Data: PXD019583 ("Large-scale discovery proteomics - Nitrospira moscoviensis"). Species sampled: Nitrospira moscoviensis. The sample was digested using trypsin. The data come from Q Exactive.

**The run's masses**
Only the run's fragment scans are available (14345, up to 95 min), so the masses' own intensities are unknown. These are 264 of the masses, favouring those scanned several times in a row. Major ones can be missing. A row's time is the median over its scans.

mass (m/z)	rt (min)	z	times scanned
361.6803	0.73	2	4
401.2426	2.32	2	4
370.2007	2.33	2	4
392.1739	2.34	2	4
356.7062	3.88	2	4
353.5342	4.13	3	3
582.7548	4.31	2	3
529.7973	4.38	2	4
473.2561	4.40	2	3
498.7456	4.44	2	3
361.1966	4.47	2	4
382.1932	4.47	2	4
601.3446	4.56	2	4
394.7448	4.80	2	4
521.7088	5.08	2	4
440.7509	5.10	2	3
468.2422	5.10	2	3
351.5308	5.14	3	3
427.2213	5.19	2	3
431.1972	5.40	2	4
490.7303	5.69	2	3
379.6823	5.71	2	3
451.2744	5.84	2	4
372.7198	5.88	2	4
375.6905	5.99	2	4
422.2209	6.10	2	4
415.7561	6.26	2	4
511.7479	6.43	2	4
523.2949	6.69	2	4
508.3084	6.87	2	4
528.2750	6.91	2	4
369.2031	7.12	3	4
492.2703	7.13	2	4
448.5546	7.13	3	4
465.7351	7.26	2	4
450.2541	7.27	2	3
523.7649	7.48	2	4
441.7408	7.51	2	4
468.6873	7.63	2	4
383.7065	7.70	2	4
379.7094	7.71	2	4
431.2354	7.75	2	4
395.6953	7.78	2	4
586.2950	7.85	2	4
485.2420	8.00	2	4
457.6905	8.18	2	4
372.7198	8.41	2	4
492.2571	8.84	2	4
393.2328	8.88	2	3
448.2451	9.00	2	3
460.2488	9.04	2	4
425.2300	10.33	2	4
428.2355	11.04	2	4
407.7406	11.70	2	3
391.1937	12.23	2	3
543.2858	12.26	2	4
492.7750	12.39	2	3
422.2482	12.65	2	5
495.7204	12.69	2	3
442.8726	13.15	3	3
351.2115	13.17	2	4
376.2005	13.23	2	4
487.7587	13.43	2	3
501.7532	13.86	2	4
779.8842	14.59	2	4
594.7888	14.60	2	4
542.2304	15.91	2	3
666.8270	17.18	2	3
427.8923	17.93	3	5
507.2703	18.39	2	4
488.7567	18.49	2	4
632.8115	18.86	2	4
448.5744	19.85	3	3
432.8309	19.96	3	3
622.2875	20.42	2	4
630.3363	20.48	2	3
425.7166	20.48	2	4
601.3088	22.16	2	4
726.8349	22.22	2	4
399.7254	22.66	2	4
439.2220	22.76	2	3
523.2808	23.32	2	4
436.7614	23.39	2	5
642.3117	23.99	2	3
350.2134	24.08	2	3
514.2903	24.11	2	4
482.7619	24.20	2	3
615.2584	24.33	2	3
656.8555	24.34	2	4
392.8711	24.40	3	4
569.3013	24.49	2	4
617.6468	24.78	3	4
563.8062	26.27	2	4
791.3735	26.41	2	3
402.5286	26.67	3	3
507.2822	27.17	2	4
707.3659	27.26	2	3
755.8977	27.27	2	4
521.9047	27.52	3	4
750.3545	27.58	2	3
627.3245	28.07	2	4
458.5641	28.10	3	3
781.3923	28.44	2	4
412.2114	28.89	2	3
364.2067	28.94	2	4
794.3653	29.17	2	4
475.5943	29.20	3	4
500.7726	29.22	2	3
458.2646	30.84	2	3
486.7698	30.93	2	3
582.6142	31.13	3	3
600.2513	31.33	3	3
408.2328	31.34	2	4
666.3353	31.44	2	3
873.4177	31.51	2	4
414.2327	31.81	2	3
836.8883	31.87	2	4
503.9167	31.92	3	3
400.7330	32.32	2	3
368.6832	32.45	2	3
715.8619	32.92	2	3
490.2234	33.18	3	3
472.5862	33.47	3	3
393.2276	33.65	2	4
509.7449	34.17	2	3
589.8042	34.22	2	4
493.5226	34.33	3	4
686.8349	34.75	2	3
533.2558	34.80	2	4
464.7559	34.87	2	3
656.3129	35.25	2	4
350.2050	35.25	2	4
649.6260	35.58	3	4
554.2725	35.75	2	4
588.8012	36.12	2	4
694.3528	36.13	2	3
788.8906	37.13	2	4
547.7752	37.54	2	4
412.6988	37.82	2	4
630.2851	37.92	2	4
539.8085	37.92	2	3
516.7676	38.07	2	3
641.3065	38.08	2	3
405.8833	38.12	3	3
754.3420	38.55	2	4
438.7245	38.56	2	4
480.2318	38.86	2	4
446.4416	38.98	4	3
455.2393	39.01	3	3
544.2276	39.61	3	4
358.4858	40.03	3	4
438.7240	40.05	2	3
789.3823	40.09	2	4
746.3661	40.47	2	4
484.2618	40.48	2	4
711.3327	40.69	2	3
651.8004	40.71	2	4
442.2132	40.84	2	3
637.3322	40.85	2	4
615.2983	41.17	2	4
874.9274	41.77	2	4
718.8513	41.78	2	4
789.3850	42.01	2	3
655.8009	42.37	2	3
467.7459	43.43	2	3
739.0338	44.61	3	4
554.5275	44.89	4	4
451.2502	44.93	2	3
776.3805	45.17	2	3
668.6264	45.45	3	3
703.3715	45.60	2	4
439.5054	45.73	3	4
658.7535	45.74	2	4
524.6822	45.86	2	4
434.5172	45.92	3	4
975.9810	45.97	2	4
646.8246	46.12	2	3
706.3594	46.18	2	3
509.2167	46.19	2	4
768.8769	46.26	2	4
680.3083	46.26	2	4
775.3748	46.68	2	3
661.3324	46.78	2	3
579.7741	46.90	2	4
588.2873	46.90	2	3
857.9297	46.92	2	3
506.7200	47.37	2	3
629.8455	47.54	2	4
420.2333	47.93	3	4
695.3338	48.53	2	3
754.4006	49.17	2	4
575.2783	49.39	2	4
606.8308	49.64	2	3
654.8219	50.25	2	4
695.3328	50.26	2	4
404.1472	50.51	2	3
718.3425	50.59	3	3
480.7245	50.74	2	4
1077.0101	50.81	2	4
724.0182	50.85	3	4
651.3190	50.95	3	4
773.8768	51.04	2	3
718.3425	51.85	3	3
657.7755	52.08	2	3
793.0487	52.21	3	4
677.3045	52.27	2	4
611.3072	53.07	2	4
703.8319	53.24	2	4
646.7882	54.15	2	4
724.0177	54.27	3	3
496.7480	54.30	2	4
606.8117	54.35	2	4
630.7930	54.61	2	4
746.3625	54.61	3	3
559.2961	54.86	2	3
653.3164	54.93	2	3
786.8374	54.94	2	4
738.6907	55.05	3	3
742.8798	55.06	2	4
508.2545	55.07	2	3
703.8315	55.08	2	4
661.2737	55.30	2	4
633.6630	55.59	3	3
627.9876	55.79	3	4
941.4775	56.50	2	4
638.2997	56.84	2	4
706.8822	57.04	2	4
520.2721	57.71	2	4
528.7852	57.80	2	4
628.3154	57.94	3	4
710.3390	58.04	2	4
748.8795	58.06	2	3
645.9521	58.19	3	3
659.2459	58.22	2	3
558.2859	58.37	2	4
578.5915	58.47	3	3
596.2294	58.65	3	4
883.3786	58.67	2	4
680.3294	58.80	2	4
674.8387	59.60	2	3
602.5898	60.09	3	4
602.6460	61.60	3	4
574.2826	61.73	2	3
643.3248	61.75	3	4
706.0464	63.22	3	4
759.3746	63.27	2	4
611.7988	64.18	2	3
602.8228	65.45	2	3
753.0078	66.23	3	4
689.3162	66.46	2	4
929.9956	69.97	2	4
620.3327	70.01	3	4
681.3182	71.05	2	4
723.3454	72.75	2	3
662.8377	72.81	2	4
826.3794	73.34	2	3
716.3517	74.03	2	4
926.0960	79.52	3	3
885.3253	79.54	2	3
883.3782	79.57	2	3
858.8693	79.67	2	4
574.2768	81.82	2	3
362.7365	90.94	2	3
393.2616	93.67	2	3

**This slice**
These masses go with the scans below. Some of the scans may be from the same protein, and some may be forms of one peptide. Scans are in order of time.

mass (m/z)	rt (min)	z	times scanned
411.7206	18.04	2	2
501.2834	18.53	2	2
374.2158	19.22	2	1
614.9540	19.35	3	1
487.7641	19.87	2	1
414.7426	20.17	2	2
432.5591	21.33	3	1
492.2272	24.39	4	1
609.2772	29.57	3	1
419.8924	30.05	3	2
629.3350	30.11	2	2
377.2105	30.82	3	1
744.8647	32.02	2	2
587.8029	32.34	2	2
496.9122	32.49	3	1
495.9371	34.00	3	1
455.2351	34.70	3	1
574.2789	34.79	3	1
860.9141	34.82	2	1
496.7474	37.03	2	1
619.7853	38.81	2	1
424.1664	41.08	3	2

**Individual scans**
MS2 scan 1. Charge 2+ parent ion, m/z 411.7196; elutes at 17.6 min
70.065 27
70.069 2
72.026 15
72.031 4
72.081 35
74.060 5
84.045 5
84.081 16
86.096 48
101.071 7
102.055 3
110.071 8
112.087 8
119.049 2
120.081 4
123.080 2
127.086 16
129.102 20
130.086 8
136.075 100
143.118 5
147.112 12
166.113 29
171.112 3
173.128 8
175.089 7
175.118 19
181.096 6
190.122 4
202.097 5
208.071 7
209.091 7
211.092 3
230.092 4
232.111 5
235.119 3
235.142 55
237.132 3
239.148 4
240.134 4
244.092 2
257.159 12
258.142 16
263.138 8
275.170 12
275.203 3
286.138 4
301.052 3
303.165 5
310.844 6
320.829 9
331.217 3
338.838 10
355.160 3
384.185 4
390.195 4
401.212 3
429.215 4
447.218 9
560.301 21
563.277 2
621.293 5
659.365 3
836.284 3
Peptide candidates:
1. YVLGDQK (confidence 0.99)
Assignments: 72.081 immonium V | 84.045 immonium Q-17 | 84.081 immonium K-17 | 86.096 immonium L/I | 101.071 immonium Q | 129.102 y1-18 | 130.086 y1-17 | 136.075 immonium Y | 143.118 int(LG-28) | 147.112 y1 | 171.112 int(LG) | 235.142 a2 | 244.092 int(DQ) | 257.159 y2-18 | 258.142 y2-17 | 263.138 b2 | 275.170 y2 | 286.138 int(LGD) | 390.195 y3 | 447.218 y4 | 560.301 y5 | 659.365 y6

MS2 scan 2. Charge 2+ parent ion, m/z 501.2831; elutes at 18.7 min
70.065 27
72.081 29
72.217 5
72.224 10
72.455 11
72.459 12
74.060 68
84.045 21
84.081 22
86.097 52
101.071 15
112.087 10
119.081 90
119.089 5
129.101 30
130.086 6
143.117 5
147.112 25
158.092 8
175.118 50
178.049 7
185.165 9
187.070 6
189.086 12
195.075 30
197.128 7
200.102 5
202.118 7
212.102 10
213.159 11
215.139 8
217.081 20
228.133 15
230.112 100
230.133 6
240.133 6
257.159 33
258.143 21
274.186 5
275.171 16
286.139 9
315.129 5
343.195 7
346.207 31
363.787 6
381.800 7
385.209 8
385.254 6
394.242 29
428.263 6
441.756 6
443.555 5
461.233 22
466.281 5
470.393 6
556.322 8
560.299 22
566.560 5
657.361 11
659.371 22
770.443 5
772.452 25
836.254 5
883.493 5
Peptide candidates:
1. TQIVVDAQK (confidence 0.99)
Assignments: 72.081 immonium V | 74.060 a1 | 84.045 immonium Q-17 | 84.081 immonium K-17 | 86.097 immonium L/I | 101.071 immonium Q | 129.101 y1-18 | 130.086 y1-17 | 147.112 y1 | 185.165 int(IV-28) | 187.070 int(DA) | 200.102 int(AQ) | 202.118 a2 | 212.102 b2-18 | 213.159 int(IV) | 230.112 b2 | 257.159 y2-18 | 258.143 y2-17 | 275.171 y2 | 286.139 int(VDA) | 315.129 int(DAQ) | 343.195 b3 | 346.207 y3 | 441.756 y8-18^2 | 461.233 y4 | 560.299 y5 | 659.371 y6 | 772.452 y7

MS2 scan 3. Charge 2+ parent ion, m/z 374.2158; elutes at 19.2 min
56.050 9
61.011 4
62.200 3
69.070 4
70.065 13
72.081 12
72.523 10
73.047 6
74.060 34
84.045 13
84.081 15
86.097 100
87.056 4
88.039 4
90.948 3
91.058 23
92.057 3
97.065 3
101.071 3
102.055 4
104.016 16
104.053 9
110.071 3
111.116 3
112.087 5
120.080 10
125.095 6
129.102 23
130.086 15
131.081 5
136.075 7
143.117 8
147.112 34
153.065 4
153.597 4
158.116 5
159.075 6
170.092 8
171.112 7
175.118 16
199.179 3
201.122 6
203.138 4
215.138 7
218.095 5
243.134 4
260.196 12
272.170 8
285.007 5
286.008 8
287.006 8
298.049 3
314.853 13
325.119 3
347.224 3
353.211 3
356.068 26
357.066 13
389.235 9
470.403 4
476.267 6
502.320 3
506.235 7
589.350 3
Peptide candidates:
1. TGIESLK (confidence 0.99)
Assignments: 74.060 a1 | 84.045 immonium E-18 | 84.081 immonium K-17 | 86.097 immonium L/I | 102.055 immonium E | 129.102 y1-18 | 130.086 y1-17 | 131.081 a2 | 147.112 y1 | 159.075 b2 | 260.196 y2 | 347.224 y3 | 476.267 y4 | 589.350 y5

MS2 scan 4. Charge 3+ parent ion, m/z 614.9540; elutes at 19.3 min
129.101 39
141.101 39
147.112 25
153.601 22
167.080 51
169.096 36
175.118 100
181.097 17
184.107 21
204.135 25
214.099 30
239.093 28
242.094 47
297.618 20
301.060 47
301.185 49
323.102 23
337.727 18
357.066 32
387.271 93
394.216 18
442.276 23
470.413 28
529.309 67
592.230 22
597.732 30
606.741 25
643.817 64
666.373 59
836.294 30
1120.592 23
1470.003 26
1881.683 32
Peptide candidates:
1. QMEPAPAGEEHHSPAVR (confidence 0.90)
Assignments: 175.118 y1 | 242.094 b2-18 | 442.276 y4 | 529.309 y5 | 643.817 y12^2 | 666.373 y6

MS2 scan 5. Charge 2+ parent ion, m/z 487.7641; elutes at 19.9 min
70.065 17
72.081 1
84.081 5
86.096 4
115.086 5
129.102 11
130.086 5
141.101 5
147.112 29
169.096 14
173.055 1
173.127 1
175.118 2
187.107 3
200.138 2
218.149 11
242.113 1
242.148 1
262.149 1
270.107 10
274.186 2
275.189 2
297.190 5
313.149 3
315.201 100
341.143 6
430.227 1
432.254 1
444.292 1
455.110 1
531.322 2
Peptide candidates:
1. EGASVVVTGR (confidence 0.90)
Assignments: 72.081 immonium V | 175.118 y1 | 432.254 y4 | 531.322 y5

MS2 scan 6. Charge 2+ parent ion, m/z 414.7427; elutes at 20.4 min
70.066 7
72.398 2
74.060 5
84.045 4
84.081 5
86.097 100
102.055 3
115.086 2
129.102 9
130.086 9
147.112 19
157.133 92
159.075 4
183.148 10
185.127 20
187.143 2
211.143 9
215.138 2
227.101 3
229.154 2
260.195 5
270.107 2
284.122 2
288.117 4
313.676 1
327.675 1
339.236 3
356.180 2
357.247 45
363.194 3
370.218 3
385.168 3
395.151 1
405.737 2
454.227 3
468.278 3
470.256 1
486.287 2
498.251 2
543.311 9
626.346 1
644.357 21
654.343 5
Peptide candidates:
1. ALTGEPLK (confidence 0.99)
Assignments: 70.066 immonium P | 74.060 immonium T | 84.045 immonium E-18 | 84.081 immonium K-17 | 86.097 immonium L/I | 102.055 immonium E | 129.102 y1-18 | 130.086 y1-17 | 147.112 y1 | 157.133 a2 | 159.075 int(TG) | 183.148 int(PL-28) | 185.127 b2 | 187.143 int(LT-28) | 211.143 int(PL) | 215.138 int(LT) | 227.101 int(EP) | 260.195 y2 | 270.107 int(TGE-18) | 284.122 int(GEP) | 288.117 int(TGE) | 313.676 y6-18^2 | 339.236 y3-18 | 357.247 y3 | 370.218 y7-18^2 | 385.168 int(TGEP) | 405.737 precursor-18^2 | 454.227 b5-18 | 468.278 y4-18 | 486.287 y4 | 543.311 y5 | 626.346 y6-18 | 644.357 y6

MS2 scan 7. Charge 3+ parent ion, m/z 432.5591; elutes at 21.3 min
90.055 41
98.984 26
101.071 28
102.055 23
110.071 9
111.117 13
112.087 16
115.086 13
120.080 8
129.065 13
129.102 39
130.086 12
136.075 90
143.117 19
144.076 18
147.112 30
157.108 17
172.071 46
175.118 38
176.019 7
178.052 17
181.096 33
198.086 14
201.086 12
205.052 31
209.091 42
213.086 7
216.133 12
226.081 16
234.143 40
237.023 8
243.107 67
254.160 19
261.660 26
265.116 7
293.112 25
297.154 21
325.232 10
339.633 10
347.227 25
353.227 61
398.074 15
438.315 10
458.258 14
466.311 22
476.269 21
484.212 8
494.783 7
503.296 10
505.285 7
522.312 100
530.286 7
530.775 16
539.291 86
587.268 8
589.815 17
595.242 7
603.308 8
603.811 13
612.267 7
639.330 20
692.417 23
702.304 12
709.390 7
Peptide candidates:
1. RPVLQDRPDEA (confidence 0.99)
Assignments: 90.055 y1 | 101.071 immonium Q | 102.055 immonium E | 112.087 immonium R-17 | 201.086 y2-18 | 254.160 b2 | 325.232 a3 | 353.227 b3 | 438.315 a4 | 466.311 b4 | 484.212 int(DRPD) | 530.286 b9-18^2 | 530.775 b9-17^2 | 539.291 b9^2 | 587.268 y5 | 603.811 b10^2 | 702.304 y6 | 709.390 b6

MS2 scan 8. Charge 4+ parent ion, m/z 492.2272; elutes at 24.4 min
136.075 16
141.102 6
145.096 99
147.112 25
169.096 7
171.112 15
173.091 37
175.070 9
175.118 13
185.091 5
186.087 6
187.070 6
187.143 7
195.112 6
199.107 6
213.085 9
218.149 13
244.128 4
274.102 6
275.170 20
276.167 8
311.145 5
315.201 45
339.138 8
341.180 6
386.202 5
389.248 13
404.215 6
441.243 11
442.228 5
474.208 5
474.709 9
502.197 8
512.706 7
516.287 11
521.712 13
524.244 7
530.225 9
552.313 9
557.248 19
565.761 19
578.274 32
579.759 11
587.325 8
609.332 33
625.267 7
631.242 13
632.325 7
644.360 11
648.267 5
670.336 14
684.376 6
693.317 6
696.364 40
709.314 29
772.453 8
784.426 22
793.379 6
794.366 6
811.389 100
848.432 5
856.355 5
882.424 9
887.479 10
Peptide candidates:
1. GGSHYEKDGQVVMSSEGAK (confidence 0.99)
Assignments: 136.075 immonium Y | 147.112 y1 | 218.149 y2 | 274.102 int(SEG) | 275.170 y3 | 311.145 a4 | 339.138 b4 | 386.202 y4-18 | 404.215 y4 | 474.208 a5 | 502.197 b5 | 521.712 b10-17^2 | 530.225 b10^2 | 578.274 y6 | 579.759 b11^2 | 631.242 b6 | 709.314 y7 | 856.355 b8-18

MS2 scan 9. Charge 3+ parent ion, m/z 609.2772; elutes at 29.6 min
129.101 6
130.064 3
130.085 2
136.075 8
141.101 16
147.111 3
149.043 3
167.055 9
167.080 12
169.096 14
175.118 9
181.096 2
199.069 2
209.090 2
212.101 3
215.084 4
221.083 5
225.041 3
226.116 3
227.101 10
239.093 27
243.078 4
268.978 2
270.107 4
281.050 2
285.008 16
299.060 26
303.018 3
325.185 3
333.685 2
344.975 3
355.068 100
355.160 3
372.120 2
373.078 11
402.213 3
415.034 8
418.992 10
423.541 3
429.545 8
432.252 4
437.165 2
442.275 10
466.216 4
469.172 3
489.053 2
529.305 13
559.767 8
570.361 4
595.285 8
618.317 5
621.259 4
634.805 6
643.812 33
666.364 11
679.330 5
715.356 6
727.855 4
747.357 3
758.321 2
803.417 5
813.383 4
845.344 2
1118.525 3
Against scan 4, this peptide measures about 17.03 Da lighter. Recurring here: that scan's y1, y4, y5, y6 and y12^2.
Peptide candidates:
1. [Gln->pyro-Glu]-QMEPAPAGEEHHSPAVR (confidence 0.99)
Assignments: 175.118 y1 | 215.084 a2 | 226.116 int(PAG) | 243.078 b2 | 333.685 y6^2 | 355.160 int(PAGE) | 372.120 b3 | 402.213 y7^2 | 442.275 y4 | 469.172 b4 | 529.305 y5 | 559.767 y10^2 | 595.285 y11^2 | 621.259 int(PAGEEH) | 634.805 y12-18^2 | 643.812 y12^2 | 666.364 y6 | 679.330 y13^2 | 727.855 y14^2 | 803.417 y7 | 1118.525 y10

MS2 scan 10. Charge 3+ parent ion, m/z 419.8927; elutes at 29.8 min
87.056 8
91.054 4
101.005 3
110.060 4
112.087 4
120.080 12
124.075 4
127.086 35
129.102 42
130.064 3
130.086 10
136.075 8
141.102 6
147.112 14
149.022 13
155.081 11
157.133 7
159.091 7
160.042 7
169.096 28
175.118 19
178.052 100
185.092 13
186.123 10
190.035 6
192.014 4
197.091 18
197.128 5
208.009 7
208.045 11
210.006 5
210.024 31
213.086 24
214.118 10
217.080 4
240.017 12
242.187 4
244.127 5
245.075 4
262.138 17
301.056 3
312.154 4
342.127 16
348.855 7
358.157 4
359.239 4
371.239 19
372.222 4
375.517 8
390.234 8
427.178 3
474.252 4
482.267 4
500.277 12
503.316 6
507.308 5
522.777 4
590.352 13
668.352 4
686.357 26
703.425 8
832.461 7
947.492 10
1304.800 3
Peptide candidates:
1. VNPDELSLKDK (confidence 0.99)
Assignments: 87.056 immonium N | 129.102 y1-18 | 130.086 y1-17 | 147.112 y1 | 186.123 a2 | 197.091 b2-17 | 214.118 b2 | 244.127 y2-18 | 262.138 y2 | 342.127 int(PDE) | 348.855 y9^3 | 358.157 int(DEL) | 372.222 y3-18 | 390.234 y3 | 474.252 y8^2 | 503.316 y4 | 522.777 y9^2 | 590.352 y5 | 703.425 y6 | 832.461 y7 | 947.492 y8

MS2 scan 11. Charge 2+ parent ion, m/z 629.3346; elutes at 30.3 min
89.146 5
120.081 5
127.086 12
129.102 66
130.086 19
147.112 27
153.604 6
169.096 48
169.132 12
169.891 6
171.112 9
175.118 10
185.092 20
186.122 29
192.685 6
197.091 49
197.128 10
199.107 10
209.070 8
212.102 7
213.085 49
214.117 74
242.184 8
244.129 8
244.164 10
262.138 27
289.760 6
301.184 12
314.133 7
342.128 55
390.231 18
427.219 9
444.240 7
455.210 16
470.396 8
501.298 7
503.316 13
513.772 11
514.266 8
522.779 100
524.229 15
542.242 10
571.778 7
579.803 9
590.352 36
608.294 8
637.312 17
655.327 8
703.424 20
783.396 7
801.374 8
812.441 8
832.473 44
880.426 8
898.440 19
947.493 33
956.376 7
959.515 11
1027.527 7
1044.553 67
The same neutral mass as scan 10, in a different charge state and at about the same time. Recurring here: that scan's y2, y3, y4, y5, y6, y7, y8 and y9^2.
Peptide candidates:
1. VNPDELSLKDK (confidence 0.99)
Assignments: 129.102 y1-18 | 130.086 y1-17 | 147.112 y1 | 185.092 int(PD-28) | 186.122 a2 | 197.091 b2-17 | 212.102 int(NP) | 213.085 int(PD) | 214.117 b2 | 242.184 int(LK) | 244.129 y2-18 | 262.138 y2 | 342.128 int(PDE) | 390.231 y3 | 444.240 int(SLKD) | 455.210 int(PDEL) | 503.316 y4 | 513.772 y9-18^2 | 514.266 y9-17^2 | 522.779 y9^2 | 542.242 int(PDELS) | 579.803 y10^2 | 590.352 y5 | 655.327 int(PDELSL) | 703.424 y6 | 832.473 y7 | 947.493 y8 | 1027.527 y9-17 | 1044.553 y9

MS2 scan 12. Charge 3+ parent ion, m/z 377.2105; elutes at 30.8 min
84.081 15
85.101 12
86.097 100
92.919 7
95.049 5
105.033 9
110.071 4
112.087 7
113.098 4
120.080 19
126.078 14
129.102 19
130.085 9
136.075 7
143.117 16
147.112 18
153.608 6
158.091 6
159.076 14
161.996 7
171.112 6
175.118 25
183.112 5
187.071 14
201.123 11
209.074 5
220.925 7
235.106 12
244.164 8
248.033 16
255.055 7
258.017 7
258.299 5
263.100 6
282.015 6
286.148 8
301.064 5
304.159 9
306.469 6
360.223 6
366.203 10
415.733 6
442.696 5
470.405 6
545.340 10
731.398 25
Peptide candidates:
1. LDAVGELKER (confidence 0.80)
Assignments: 84.081 immonium K-17 | 86.097 immonium L/I | 112.087 immonium R-17 | 158.091 y1-17 | 175.118 y1 | 201.123 a2 | 286.148 y2-18 | 304.159 y2 | 366.203 y6^2 | 415.733 y7^2 | 545.340 y4 | 731.398 y6

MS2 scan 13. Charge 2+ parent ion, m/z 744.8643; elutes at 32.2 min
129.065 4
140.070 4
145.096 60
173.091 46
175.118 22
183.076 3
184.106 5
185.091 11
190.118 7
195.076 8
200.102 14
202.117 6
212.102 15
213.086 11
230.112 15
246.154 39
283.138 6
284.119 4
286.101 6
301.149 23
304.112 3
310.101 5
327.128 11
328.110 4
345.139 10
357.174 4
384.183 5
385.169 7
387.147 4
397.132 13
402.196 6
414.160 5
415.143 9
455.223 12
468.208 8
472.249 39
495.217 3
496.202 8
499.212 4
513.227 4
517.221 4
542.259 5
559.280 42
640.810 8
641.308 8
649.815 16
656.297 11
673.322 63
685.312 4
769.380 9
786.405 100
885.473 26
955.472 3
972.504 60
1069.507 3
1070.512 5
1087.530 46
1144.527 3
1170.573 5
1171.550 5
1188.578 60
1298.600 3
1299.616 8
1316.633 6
Peptide candidates:
1. TAQTDSVLNSPEAR (confidence 0.99)
Assignments: 145.096 a2 | 173.091 b2 | 175.118 y1 | 185.091 int(SP) | 200.102 int(AQ) | 202.117 int(QT-28) | 212.102 int(QT-18) | 230.112 int(QT) | 246.154 y2 | 283.138 b3-18 | 284.119 b3-17 | 286.101 int(TDS-18) | 301.149 b3 | 304.112 int(TDS) | 327.128 int(QTD-18) | 345.139 int(QTD) | 384.183 b4-18 | 385.169 b4-17 | 402.196 b4 | 455.223 y4-17 | 472.249 y4 | 499.212 b5-18 | 517.221 b5 | 559.280 y5 | 649.815 y12-18^2 | 656.297 y6-17 | 673.322 y6 | 685.312 b7-18 | 769.380 y7-17 | 786.405 y7 | 885.473 y8 | 955.472 y9-17 | 972.504 y9 | 1070.512 y10-17 | 1087.530 y10 | 1170.573 y11-18 | 1171.550 y11-17 | 1188.578 y11 | 1299.616 y12-17 | 1316.633 y12

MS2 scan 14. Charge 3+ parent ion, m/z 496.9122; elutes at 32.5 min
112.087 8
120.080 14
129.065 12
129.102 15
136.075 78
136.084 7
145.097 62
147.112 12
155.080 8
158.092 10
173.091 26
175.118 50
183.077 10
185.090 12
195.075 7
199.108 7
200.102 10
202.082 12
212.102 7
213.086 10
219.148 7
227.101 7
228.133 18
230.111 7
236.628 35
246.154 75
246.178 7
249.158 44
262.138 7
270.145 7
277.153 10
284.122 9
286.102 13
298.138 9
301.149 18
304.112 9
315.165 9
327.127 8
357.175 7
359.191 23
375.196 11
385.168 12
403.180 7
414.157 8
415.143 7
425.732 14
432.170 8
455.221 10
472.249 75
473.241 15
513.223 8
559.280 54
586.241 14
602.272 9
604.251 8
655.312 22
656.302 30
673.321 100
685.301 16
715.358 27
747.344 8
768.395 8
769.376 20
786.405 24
Same neutral mass as scan 13, in a different charge state and at about the same time. Recurring here: scan 13's b2, b3, y1, y2, y4, y5, y6 and y7.
Peptide candidates:
1. TAQTDSVLNSPEAR (confidence 0.99)
Assignments: 112.087 immonium R-17 | 145.097 a2 | 155.080 b2-18 | 158.092 y1-17 | 173.091 b2 | 175.118 y1 | 185.090 int(SP) | 199.108 int(PE-28) | 200.102 int(AQ) | 202.082 int(NS) | 212.102 int(QT-18) | 227.101 int(PE) | 228.133 int(LN) | 230.111 int(QT) | 236.628 y4^2 | 246.154 y2 | 284.122 b3-17 | 286.102 int(TDS-18) | 298.138 int(PEA) | 301.149 b3 | 304.112 int(TDS) | 315.165 int(LNS) | 375.196 y3 | 385.168 b4-17 | 403.180 int(TDSV) | 432.170 int(QTDS) | 455.221 y4-17 | 472.249 y4 | 559.280 y5 | 586.241 b6-18 | 604.251 b6 | 655.312 y6-18 | 656.302 y6-17 | 673.321 y6 | 768.395 y7-18 | 769.376 y7-17 | 786.405 y7

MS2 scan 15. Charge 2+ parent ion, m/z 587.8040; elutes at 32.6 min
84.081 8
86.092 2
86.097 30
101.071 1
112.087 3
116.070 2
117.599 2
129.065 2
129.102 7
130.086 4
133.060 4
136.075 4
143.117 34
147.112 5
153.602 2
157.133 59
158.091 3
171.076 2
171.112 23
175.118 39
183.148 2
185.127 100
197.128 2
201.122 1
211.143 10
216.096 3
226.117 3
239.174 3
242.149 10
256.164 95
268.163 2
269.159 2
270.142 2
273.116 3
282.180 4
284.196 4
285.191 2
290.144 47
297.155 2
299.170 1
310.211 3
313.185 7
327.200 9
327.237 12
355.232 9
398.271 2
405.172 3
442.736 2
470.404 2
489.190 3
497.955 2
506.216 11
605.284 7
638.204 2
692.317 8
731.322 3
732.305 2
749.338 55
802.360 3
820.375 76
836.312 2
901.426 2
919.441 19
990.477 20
Peptide candidates:
1. ALAVAGSVTDDR (confidence 0.99)
Assignments: 86.097 immonium L/I | 101.071 int(AG-28) | 112.087 immonium R-17 | 129.065 int(AG) | 143.117 int(AV-28) | 157.133 a2 | 158.091 y1-17 | 171.112 int(AV) | 175.118 y1 | 185.127 b2 | 201.122 int(VT) | 216.096 int(AGS) | 242.149 int(AVA) | 256.164 b3 | 273.116 y2-17 | 284.196 int(LAV) | 290.144 y2 | 299.170 int(AVAG) | 327.237 a4 | 355.232 b4 | 405.172 y3 | 489.190 y4-17 | 506.216 y4 | 605.284 y5 | 692.317 y6 | 731.322 y7-18 | 732.305 y7-17 | 749.338 y7 | 802.360 y8-18 | 820.375 y8 | 901.426 y9-18 | 919.441 y9 | 990.477 y10

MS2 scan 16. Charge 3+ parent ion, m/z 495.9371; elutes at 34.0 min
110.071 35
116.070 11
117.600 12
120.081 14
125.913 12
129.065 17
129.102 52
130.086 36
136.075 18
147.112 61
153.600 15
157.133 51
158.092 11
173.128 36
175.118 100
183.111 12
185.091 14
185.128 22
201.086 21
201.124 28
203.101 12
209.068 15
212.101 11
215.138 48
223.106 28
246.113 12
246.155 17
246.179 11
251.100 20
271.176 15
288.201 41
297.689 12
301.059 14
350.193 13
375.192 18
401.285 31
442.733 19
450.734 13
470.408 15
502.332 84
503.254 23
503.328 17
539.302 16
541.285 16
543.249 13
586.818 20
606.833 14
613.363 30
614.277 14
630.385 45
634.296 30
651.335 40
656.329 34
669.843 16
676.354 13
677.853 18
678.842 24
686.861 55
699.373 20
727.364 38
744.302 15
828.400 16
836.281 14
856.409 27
Peptide candidates:
1. LAERGEAEQTLLR (confidence 0.99)
Assignments: 157.133 a2 | 158.092 y1-17 | 175.118 y1 | 185.128 b2 | 201.086 int(AE) | 215.138 int(TL) | 271.176 y2-17 | 288.201 y2 | 401.285 y3 | 502.332 y4 | 586.818 y10^2 | 613.363 y5-17 | 630.385 y5 | 651.335 y11^2 | 656.329 b6 | 677.853 y12-18^2 | 686.861 y12^2 | 699.373 a7 | 727.364 b7 | 856.409 b8

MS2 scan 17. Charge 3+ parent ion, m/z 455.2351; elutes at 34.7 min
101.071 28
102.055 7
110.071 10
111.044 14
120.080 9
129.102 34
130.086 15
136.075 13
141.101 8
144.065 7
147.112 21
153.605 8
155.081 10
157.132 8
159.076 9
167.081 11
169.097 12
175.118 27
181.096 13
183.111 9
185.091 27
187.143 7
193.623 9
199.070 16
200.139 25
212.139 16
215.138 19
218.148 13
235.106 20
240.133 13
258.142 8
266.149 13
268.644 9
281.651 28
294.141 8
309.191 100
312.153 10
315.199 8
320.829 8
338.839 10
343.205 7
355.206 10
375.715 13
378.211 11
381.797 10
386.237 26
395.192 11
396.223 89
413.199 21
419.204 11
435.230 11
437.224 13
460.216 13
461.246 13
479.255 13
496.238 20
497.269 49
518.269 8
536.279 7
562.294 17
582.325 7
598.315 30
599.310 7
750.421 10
Peptide candidates: none found

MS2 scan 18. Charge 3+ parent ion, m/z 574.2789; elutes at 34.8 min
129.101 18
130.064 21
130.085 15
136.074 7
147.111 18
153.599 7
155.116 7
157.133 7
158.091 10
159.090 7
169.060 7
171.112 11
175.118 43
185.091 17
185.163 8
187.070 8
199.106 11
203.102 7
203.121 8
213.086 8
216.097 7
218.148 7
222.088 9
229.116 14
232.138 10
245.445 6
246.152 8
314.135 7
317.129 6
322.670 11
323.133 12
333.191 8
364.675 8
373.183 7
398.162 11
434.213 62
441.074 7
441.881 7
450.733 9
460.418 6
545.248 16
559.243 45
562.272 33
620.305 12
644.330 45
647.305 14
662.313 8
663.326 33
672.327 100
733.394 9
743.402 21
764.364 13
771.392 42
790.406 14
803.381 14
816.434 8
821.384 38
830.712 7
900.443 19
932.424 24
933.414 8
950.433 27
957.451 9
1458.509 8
Peptide candidates:
1. TRDEGIVEGTTQGMAR (confidence 0.99)
Assignments: 158.091 y1-17 | 169.060 int(EG-18) | 171.112 int(GI) | 175.118 y1 | 185.091 int(TT-18) | 187.070 int(EG) | 203.102 int(TT) | 229.116 int(VE) | 246.152 y2 | 373.183 b3 | 434.213 y4 | 450.733 b8^2 | 545.248 y5-17 | 559.243 b5 | 562.272 y5 | 644.330 a6 | 663.326 y6 | 672.327 b6 | 743.402 a7 | 764.364 y7 | 771.392 b7 | 803.381 y8-18 | 821.384 y8 | 900.443 b8 | 932.424 y9-18 | 933.414 y9-17 | 950.433 y9 | 957.451 b9

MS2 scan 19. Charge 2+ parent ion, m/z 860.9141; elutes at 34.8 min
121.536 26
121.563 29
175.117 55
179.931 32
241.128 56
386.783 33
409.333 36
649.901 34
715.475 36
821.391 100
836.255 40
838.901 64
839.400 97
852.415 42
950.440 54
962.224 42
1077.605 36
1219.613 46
Same neutral mass as scan 18, in a different charge state and at about the same time. Recurring here: that scan's y1, y8 and y9.
Peptide candidates:
1. TRDEGIVEGTTQGMAR (confidence 0.90)
Assignments: 175.117 y1 | 241.128 b2-17 | 821.391 y8 | 852.415 precursor-17^2 | 950.440 y9 | 1219.613 y12

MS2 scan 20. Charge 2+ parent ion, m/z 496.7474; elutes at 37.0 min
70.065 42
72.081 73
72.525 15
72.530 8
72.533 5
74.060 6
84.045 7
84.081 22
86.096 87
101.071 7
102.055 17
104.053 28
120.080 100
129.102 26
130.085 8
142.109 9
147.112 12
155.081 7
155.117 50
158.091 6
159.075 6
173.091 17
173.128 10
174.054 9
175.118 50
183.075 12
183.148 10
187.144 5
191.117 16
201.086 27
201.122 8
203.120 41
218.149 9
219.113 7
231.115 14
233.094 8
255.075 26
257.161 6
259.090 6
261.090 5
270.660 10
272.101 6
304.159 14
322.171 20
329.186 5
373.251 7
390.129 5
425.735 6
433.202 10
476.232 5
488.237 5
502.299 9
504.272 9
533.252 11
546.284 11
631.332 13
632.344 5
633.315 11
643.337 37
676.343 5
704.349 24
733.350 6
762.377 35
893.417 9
Peptide candidates:
1. VMMEEVVR (confidence 0.99)
Assignments: 72.081 immonium V | 84.045 immonium E-18 | 102.055 immonium E | 104.053 immonium M | 158.091 y1-17 | 175.118 y1 | 203.120 a2 | 231.115 b2 | 257.161 y2-17 | 373.251 y3 | 390.129 int(MEE) | 488.237 precursor-17^2 | 502.299 y4 | 631.332 y5 | 762.377 y6 | 893.417 y7

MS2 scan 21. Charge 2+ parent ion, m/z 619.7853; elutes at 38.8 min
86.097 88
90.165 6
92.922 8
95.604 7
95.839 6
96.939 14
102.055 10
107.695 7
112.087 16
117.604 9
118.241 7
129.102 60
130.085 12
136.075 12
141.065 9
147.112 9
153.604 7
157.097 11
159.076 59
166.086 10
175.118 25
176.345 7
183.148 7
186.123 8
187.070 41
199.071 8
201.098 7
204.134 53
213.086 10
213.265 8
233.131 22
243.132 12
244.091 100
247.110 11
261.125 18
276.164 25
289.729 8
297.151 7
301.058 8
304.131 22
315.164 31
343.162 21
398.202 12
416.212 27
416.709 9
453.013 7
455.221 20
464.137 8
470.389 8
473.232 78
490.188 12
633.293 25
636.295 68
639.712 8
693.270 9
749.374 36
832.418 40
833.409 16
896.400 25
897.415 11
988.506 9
Peptide candidates:
1. DAGVM[Oxidation]IYGPDGK (confidence 0.99)
Assignments: 86.097 immonium L/I | 129.102 y1-18 | 130.085 y1-17 | 136.075 immonium Y | 147.112 y1 | 157.097 int(GV) | 159.076 a2 | 186.123 y2-18 | 187.070 b2 | 204.134 y2 | 213.086 int(PD) | 233.131 int(M[Oxidation]I-28) | 244.091 b3 | 247.110 int(VM[Oxidation]) | 261.125 int(M[Oxidation]I) | 304.131 int(GVM[Oxidation]) | 315.164 a4 | 343.162 b4 | 398.202 y4-18 | 416.212 y4 | 455.221 y5-18 | 473.232 y5 | 490.188 b5 | 636.295 y6 | 749.374 y7 | 832.418 y8-64 | 988.506 y10-64

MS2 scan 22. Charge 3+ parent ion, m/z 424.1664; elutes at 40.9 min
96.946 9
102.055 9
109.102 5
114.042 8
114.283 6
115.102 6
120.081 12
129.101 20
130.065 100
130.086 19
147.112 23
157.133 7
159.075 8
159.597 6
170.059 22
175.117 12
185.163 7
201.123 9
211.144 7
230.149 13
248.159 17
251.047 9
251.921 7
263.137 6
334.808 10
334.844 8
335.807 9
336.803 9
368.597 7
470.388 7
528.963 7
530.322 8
Peptide candidates: no confident match

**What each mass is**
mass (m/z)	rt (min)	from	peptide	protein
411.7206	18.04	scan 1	YVLGDQK	ccA1
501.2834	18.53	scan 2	TQIVVDAQK	Uncharacterized protein (A0A0K2GHC7)
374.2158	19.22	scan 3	TGIESLK	mutS
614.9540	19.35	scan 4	QMEPAPAGEEHHSPAVR	Dihydrolipoamide acetyltransferase component of pyruvate dehydrogenase complex (A0A0K2G6E4)
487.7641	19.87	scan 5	EGASVVVTGR	fabG
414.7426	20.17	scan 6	ALTGEPLK	ccA1
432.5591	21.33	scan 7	RPVLQDRPDEA	N-acetyltransferase, GNAT family (A0A0K2G6T5)
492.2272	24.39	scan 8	GGSHYEKDGQVVMSSEGAK	Lipoprotein (A0A0K2GBS1)
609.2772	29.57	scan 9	[Gln->pyro-Glu]-QMEPAPAGEEHHSPAVR	Dihydrolipoamide acetyltransferase component of pyruvate dehydrogenase complex (A0A0K2G6E4)
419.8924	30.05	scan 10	VNPDELSLKDK	rpsE
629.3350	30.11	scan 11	VNPDELSLKDK	rpsE
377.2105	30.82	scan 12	LDAVGELKER (uncertain)	mutS, if the peptide is right
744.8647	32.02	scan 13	TAQTDSVLNSPEAR	purE
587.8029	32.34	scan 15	ALAVAGSVTDDR	fabG
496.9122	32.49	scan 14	TAQTDSVLNSPEAR	purE
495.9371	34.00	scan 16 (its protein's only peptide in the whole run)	LAERGEAEQTLLR	Formimidoyltransferase-cyclodeaminase (A0A0K2GIX2) (rests on one peptide)
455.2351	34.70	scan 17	no label	-
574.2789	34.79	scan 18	TRDEGIVEGTTQGMAR	Cell shape-determining protein MreC (A0A0K2G8W5)
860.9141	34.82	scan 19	TRDEGIVEGTTQGMAR	Cell shape-determining protein MreC (A0A0K2G8W5)
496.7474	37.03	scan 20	VMMEEVVR	ndh
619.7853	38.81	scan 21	DAGVM[Oxidation]IYGPDGK	Lipoprotein (A0A0K2GBS1)
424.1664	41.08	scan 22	no label	-

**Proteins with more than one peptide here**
- Scans 1 and 6: 2 peptides of Methylamine utilization protein MauG (ccA1, A0A0K2G8U7). These scans cover residues 184-190 and 316-323 of its 331 residues.
- Scans 5 and 15: 2 peptides of 3-oxoacyl-[acyl-carrier-protein] reductase FabG (fabG, A0A0K2G7G5). These scans cover residues 29-38 and 57-68 of its 251 residues.
- Scans 8 and 21: 2 peptides of Lipoprotein (NITMOv2_1899, A0A0K2GBS1). These scans cover residues 59-70 and 129-147 of its 199 residues.